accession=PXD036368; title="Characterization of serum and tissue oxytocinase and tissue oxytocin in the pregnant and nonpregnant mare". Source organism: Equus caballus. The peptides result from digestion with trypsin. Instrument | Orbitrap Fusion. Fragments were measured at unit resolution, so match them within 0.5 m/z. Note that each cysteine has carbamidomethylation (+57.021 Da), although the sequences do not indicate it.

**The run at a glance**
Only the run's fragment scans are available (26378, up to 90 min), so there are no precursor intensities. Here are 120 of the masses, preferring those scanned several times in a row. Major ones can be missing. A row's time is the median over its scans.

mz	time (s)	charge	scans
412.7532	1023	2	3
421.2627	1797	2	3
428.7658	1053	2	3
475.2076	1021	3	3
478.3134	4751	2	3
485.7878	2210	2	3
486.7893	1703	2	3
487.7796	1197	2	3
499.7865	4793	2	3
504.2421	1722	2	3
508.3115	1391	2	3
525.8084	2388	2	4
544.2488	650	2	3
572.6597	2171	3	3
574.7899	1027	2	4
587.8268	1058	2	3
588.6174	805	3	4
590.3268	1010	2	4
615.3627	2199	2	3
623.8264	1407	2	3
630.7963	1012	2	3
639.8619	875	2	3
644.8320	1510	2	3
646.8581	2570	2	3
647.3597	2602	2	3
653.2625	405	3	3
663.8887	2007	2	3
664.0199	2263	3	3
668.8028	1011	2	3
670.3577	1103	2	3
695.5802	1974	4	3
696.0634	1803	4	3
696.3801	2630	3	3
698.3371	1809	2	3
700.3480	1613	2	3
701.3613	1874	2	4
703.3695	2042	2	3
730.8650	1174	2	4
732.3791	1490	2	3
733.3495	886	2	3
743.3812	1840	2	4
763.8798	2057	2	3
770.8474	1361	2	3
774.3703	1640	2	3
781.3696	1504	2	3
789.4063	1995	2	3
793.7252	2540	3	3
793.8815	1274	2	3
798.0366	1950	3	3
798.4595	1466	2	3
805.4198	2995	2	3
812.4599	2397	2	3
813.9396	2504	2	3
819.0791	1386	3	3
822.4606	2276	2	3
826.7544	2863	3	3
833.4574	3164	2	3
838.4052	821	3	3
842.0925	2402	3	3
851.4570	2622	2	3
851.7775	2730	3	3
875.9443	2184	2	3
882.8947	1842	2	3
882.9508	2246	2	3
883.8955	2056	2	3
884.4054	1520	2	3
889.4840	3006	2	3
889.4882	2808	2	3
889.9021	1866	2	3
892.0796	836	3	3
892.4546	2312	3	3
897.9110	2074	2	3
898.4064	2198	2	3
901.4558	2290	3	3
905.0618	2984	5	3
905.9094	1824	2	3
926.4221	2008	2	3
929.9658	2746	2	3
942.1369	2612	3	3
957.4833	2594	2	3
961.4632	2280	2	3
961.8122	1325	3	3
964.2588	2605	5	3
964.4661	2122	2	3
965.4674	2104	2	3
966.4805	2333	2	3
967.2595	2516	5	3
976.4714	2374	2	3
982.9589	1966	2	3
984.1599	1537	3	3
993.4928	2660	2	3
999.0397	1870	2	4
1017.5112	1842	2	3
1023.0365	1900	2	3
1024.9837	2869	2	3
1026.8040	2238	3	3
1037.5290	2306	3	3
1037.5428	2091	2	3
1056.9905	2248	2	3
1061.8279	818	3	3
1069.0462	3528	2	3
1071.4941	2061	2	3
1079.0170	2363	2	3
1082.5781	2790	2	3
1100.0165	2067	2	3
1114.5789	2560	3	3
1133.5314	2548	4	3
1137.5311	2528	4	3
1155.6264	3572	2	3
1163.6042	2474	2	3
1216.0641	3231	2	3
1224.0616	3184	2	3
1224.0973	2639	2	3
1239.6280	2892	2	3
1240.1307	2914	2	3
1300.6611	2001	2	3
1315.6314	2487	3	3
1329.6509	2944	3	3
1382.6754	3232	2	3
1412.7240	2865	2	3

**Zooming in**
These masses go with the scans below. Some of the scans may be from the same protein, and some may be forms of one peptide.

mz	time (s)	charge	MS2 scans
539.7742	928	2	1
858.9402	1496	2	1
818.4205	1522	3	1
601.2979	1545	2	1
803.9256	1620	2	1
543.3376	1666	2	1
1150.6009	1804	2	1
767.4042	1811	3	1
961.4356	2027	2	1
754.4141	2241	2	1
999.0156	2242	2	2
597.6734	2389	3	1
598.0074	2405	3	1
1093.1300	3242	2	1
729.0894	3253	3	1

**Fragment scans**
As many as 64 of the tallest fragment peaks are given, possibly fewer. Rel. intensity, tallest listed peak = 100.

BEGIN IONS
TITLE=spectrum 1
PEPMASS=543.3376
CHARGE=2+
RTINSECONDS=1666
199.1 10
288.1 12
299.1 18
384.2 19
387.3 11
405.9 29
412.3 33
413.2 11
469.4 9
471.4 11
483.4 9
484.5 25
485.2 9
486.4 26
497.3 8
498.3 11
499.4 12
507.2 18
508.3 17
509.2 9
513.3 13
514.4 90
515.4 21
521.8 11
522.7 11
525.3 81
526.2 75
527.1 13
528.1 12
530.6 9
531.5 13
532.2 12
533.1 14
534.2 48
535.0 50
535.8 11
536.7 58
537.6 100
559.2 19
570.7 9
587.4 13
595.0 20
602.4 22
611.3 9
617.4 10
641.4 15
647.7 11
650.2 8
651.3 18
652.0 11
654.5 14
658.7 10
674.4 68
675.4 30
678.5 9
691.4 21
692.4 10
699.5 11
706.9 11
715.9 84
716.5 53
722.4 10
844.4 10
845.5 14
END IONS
Fragment assignments:
674.4	y6
534.2	precursor-18^2+
412.3	b5
675.4	y6 13C
486.4	y4
299.1	b4
587.4	y5
288.1	y2
499.4	b6
699.5	b8
413.2	b5 13C
387.3	y3
844.4	y8
Rank 1: IGAGISTVVLR
Confidence in the match: 0.99

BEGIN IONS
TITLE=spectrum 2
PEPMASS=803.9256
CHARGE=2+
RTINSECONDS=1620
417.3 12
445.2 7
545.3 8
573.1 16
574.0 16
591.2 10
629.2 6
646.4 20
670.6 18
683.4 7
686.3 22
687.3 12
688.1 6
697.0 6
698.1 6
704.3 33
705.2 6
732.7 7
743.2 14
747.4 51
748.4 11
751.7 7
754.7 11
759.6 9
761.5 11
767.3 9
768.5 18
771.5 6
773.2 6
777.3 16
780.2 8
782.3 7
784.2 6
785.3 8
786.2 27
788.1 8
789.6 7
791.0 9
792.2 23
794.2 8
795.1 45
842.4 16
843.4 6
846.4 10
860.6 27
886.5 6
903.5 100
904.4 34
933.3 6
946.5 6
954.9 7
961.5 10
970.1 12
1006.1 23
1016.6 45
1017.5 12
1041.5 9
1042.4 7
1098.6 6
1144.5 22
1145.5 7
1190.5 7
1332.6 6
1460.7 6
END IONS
Fragment assignments:
903.5	y9
747.4	y7
1016.6	y10
795.1	precursor-18^2+
904.4	y9 13C
704.3	b6
860.6	b8
1144.5	y11
686.3	b6-18
646.4	y6
573.1	y11^2+
842.4	b8-18
417.3	y4
1017.5	y10 13C
748.4	y7 13C
761.5	b7
846.4	y8
591.2	b5
961.5	b9
545.3	y5
1145.5	y11 13C
445.2	b4-18
1332.6	b13
886.5	y9-17
1460.7	b14
705.2	b6 13C
Rank 1: EGYLQIGVTTQAAQK
Confidence in the match: 0.99

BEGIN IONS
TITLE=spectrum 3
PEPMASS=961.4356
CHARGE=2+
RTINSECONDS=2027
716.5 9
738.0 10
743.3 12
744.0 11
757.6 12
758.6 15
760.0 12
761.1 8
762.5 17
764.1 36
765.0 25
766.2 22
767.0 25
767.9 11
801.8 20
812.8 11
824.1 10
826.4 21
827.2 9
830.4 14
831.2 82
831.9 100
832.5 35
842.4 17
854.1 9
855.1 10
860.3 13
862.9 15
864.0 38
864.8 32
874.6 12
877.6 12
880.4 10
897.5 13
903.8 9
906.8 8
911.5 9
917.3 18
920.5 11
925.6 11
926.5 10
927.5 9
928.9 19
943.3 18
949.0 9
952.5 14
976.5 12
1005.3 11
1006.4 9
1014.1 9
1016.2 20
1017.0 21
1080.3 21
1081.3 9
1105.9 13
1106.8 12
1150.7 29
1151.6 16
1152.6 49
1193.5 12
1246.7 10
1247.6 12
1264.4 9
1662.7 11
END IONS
Fragment assignments:
831.9	y14^2+
1080.3	y8
917.3	y7
842.4	b8
952.5	precursor-18^2+
830.4	y6
1193.5	y9
1662.7	y14
1005.3	b9
1264.4	y10
1081.3	y8 13C
Rank 1: VCPATEAIYSDEFYTR
Confidence in the match: 0.90

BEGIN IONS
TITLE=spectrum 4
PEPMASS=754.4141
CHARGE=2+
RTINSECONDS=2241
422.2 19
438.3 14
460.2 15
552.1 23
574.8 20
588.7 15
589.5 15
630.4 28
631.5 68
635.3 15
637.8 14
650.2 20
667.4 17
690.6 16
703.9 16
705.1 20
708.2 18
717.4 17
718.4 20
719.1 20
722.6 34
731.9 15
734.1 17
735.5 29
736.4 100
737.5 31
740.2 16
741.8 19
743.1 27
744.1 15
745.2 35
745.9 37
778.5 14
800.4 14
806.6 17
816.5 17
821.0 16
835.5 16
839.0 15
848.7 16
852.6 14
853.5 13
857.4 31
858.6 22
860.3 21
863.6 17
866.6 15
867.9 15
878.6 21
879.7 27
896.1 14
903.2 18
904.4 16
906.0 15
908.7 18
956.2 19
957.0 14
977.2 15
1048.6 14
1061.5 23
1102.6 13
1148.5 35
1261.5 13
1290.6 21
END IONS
Fragment assignments:
631.5	y13^2+
745.2	precursor-18^2+
1148.5	y12
857.4	y9
630.4	y6
1061.5	y11
860.3	b9-18
1290.6	b13
574.8	y12^2+
708.2	b7
460.2	y4
800.4	y8
1048.6	b11
1261.5	y13
Rank 1: VFLSGM(ox)GGLGLEIAK
Confidence in the match: 0.99

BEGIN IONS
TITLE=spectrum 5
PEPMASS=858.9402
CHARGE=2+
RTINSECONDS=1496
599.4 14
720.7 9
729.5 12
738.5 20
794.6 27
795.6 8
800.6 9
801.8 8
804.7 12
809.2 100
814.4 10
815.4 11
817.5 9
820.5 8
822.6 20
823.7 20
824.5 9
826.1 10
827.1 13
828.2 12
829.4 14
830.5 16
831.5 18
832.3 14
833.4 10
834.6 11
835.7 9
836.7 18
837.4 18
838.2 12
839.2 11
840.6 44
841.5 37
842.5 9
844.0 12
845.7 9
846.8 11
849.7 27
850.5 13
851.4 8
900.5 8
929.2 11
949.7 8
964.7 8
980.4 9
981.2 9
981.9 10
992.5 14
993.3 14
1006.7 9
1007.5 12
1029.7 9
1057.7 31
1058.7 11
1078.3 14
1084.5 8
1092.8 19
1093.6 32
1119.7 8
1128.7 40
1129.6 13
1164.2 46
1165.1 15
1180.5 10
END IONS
Fragment assignments:
1093.6	y9
794.6	y6
1180.5	y10
980.4	y8
795.6	y6 13C
Rank 1: IQTGHSLEGCFQVIK
Confidence in the match: 0.90

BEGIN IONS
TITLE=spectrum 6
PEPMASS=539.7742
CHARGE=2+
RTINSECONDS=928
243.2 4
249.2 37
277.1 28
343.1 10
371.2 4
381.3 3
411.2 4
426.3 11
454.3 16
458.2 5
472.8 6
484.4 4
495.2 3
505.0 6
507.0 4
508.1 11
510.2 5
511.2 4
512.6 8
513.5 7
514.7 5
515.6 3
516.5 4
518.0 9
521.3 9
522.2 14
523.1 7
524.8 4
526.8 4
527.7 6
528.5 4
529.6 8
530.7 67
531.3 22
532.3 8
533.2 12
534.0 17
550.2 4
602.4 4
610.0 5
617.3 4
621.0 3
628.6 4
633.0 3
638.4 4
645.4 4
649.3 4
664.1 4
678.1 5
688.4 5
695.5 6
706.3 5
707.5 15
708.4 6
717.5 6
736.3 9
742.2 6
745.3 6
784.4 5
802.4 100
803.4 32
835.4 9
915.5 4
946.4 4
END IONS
Fragment assignments:
802.4	y8
530.7	precursor-18^2+
249.2	a2
803.4	y8 13C
277.1	b2
343.1	y3
736.3	b7
745.3	y7
688.4	y6
458.2	y4
784.4	y8-18
915.5	y9
Rank 1: YLGGTEDPVK
Confidence in the match: 0.99

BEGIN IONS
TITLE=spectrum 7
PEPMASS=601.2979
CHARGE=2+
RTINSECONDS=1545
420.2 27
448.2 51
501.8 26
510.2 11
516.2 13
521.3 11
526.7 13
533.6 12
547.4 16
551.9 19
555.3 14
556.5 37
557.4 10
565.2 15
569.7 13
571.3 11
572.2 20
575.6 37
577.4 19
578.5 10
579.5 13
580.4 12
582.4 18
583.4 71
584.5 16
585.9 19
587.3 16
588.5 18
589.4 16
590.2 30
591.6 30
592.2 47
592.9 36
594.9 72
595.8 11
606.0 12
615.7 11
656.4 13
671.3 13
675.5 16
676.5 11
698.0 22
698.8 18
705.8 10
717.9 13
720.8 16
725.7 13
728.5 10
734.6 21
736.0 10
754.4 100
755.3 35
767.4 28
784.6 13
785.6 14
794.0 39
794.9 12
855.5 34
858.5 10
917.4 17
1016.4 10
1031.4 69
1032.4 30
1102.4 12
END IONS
Fragment assignments:
754.4	y6
1031.4	y9
448.2	b5
592.2	precursor-18^2+
755.3	y6 13C
1032.4	y9 13C
551.9	y10^2+
917.4	y7
1102.4	y10
510.2	y4
Rank 1: VAGGYPFEAYK
Confidence in the match: 0.98

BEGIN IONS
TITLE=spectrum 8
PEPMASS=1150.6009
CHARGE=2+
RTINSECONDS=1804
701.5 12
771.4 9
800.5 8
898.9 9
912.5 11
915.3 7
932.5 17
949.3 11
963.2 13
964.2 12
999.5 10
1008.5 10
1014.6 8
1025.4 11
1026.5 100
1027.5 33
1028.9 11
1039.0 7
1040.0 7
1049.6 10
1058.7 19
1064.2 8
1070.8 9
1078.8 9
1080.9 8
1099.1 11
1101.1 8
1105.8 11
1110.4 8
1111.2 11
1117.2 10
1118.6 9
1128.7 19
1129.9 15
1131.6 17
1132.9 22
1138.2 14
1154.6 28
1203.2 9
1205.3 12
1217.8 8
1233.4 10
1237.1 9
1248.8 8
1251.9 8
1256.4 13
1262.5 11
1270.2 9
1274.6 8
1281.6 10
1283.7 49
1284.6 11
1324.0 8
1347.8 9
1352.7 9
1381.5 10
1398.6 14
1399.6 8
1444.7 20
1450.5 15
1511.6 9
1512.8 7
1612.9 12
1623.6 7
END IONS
Fragment assignments:
1026.5	y9
1283.7	y11
1027.5	y9 13C
1154.6	y10
1058.7	y19^2+
1398.6	y12
1612.9	y14
701.5	y6
912.5	y8-17
1284.6	y11 13C
1008.5	y9-18 or y18^2+
999.5	b10-18
1511.6	y13
771.4	b8-18
1274.6	b12
800.5	y7
1399.6	y12 13C
915.3	y16^2+
1512.8	y13 13C
Rank 1: LATSVSETLDEKPEVNVDVVR
Confidence in the match: 0.99

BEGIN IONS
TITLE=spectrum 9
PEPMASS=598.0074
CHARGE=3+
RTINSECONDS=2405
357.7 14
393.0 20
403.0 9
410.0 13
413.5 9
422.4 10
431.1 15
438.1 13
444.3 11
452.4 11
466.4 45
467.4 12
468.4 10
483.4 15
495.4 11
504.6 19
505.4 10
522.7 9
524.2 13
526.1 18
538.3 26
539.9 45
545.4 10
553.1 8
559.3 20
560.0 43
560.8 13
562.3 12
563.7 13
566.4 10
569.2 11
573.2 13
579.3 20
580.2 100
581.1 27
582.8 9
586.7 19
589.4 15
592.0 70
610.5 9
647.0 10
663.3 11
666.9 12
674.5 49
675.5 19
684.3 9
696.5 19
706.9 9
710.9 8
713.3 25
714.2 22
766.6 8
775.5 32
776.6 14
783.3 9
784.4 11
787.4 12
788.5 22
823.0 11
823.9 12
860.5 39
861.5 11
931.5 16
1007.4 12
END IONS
Fragment assignments:
592.0	precursor-18^3+
674.5	y6
466.4	b8^2+
539.9	y9^2+
860.5	y7
775.5	y13^2+
713.3	b6
559.3	b9^2+
393.0	b7^2+
675.5	y6 13C
931.5	b8
431.1	y7^2+
589.4	y10^2+
573.2	y5
787.4	b13^2+
784.4	b7
444.3	y4
861.5	y7 13C
823.0	b14^2+
Rank 1: LKDKEVAFWTELLAK isolated at M+1
Confidence in the match: 0.99

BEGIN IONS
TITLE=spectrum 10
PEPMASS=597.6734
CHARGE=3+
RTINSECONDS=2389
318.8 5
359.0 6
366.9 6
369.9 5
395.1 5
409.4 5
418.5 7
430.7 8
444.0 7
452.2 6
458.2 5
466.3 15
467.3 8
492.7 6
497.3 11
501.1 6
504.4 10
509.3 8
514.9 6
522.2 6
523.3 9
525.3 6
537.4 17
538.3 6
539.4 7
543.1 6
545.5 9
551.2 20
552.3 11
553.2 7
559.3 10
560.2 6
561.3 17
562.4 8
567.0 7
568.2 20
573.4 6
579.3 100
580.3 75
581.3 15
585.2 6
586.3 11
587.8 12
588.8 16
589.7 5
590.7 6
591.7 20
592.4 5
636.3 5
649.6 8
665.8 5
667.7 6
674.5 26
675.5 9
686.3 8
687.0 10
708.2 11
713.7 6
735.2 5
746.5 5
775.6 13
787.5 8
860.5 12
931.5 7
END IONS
Fragment assignments:
674.5	y6 or b11^2+
591.7	precursor-18^3+
466.3	b8^2+
775.6	y13^2+
860.5	y7
504.4	y8^2+
559.3	b9^2+
430.7	y7^2+
787.5	b13^2+
931.5	b8
573.4	y5
Rank 1: LKDKEVAFWTELLAK
Confidence in the match: 0.99

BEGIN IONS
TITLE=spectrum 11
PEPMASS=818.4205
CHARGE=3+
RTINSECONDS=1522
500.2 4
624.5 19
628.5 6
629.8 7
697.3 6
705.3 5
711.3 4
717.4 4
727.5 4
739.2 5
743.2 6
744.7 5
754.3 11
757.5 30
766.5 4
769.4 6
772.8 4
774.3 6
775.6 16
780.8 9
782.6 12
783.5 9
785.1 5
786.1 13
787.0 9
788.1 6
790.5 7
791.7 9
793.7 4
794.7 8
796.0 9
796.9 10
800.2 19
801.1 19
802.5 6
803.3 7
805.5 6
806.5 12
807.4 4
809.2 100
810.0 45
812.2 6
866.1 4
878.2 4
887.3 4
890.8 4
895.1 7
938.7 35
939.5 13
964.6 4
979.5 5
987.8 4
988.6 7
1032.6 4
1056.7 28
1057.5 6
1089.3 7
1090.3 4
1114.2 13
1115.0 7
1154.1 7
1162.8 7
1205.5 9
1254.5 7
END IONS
Fragment assignments:
938.7	y16^2+
1056.7	y18^2+
624.5	y10^2+
775.6	y20^3+
1114.2	y19^2+
1205.5	b11
1089.3	b19^2+
1162.8	y20^2+
895.1	b16^2+
1032.6	b18^2+
Rank 1: KPDHVPISSEDERNAIFQLEK isolated at M+1
Confidence in the match: 0.98

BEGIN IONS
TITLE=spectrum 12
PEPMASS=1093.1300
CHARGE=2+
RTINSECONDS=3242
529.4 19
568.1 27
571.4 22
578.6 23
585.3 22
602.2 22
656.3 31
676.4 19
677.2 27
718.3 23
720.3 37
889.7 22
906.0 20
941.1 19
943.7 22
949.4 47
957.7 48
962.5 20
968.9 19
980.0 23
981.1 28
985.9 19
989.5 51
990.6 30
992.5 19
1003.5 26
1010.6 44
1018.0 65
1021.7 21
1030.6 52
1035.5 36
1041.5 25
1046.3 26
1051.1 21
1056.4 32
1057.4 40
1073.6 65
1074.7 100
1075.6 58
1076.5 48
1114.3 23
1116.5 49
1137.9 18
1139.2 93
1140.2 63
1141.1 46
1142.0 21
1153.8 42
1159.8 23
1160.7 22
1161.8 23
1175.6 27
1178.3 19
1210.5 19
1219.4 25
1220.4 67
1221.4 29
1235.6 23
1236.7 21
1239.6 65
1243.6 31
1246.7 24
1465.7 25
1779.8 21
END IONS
Fragment assignments:
989.5	y9
1010.6	b11
720.3	y6
990.6	y9 13C
1175.6	y11
1465.7	b16
1246.7	y12
980.0	y20^2+
1235.6	b14-18
1236.7	b14-18 13C
992.5	b11-18
Rank 1: IIPAIATSTAAVSGLVALEM(ox)IK
Confidence in the match: 0.90

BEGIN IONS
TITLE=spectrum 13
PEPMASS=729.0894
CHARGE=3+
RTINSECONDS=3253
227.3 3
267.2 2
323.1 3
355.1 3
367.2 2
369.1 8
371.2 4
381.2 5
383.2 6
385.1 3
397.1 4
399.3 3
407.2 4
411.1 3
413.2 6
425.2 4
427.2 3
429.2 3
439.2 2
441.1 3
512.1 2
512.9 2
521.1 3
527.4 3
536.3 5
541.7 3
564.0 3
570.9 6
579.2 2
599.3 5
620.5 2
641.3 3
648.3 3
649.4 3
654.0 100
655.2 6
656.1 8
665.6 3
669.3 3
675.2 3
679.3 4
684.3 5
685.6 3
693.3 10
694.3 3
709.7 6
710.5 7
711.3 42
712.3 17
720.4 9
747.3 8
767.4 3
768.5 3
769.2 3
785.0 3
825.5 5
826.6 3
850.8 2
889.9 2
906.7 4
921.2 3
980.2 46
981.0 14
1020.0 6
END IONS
Fragment assignments:
980.2	y20^2+
720.4	y6
536.3	y4
407.2	y3
649.4	y5
767.4	b8
227.3	b2
Rank 1: IIPAIATSTAAVSGLVALEM(ox)IK
Confidence in the match: 0.90

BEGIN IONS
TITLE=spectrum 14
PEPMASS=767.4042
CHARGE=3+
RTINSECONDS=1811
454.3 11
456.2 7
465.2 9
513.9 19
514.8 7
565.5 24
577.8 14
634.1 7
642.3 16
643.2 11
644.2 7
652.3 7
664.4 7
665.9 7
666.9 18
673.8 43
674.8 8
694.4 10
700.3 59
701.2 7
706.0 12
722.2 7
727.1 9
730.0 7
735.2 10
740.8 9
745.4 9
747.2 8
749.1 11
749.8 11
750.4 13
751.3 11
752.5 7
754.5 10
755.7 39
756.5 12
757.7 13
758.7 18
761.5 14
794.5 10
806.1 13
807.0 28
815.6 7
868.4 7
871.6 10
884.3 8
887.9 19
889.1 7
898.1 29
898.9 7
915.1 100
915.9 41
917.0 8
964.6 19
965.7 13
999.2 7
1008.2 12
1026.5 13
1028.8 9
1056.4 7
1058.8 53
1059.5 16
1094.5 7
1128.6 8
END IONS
Same neutral mass as scan 8, in a different charge state and at about the same time. Recurring here: scan 8's y9, y16^2+ and y19^2+.
Fragment assignments:
915.1	y16^2+
700.3	y12^2+
1058.8	y19^2+
898.1	b17-18^2+
807.0	y14^2+
964.6	b18^2+ or y17^2+
513.9	y9^2+
642.3	y11^2+
577.8	y10^2+
1026.5	y9
1008.2	y18^2+
454.3	b5-18
871.6	y15^2+
465.2	y8^2+
1128.6	b11-18
Rank 1: LATSVSETLDEKPEVNVDVVR
Confidence in the match: 0.99

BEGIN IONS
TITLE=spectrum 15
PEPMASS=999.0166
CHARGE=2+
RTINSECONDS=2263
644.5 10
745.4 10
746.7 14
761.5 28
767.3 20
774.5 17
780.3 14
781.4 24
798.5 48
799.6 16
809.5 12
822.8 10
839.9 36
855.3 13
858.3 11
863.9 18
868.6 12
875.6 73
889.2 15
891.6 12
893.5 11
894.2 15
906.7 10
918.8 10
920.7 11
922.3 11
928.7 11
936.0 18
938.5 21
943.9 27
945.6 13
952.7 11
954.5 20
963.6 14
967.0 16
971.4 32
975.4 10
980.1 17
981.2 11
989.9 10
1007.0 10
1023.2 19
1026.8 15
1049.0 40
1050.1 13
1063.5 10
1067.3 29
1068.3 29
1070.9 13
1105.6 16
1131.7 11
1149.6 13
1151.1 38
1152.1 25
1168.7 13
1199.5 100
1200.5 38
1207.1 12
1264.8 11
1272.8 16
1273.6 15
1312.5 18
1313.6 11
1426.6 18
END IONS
Fragment assignments:
1199.5	y11
875.6	y16^2+
798.5	b7
1200.5	y11 13C
781.4	b7-17
1426.6	y13
1312.5	y12
799.6	b7 13C
780.3	b7-18
1313.6	y12 13C
745.4	y7
989.9	precursor-18^2+
Rank 1: SCPILNIPEEVTPVATEK
Confidence in the match: 0.90

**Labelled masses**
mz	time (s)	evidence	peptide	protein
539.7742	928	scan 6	YLGGTEDPVK	Carboxylic ester hydrolase (A0A3Q2HQV6)
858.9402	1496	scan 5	IQTGHSLEGCFQVIK	UBA6
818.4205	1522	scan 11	KPDHVPISSEDERNAIFQLEK isolated at M+1	UBA6
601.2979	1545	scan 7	VAGGYPFEAYK	UBA6
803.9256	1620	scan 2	EGYLQIGVTTQAAQK	Carboxylic ester hydrolase (A0A3Q2HQV6)
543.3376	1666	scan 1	IGAGISTVVLR	NCSTN
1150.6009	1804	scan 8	LATSVSETLDEKPEVNVDVVR	UBA6
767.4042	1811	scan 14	LATSVSETLDEKPEVNVDVVR	UBA6
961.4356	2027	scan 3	VCPATEAIYSDEFYTR	UBA6
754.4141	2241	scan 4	VFLSGM(ox)GGLGLEIAK	UBA6
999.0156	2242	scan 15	SCPILNIPEEVTPVATEK	Carboxylic ester hydrolase (A0A3Q2HQV6)
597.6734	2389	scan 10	LKDKEVAFWTELLAK	Carboxylic ester hydrolase (A0A3Q2HQV6)
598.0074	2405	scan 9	LKDKEVAFWTELLAK isolated at M+1	Carboxylic ester hydrolase (A0A3Q2HQV6)
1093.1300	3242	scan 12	IIPAIATSTAAVSGLVALEM(ox)IK	UBA6
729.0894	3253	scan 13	IIPAIATSTAAVSGLVALEM(ox)IK	UBA6

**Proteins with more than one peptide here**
- Scans 2, 6, 9, 10 and 15: 4 peptides of Carboxylic ester hydrolase (LOC100050992, A0A3Q2HQV6). These scans cover residues 428-455 and 567-596 of its 610 residues.
- Scans 3, 4, 5, 7, 8, 11, 12, 13 and 14: 7 peptides of Ubiquitin-like modifier-activating enzyme 6 (UBA6, F6SA09). These scans cover residues 64-78, 357-377, 545-560, 673-687, 810-830 and 890-922 of its 1058 residues.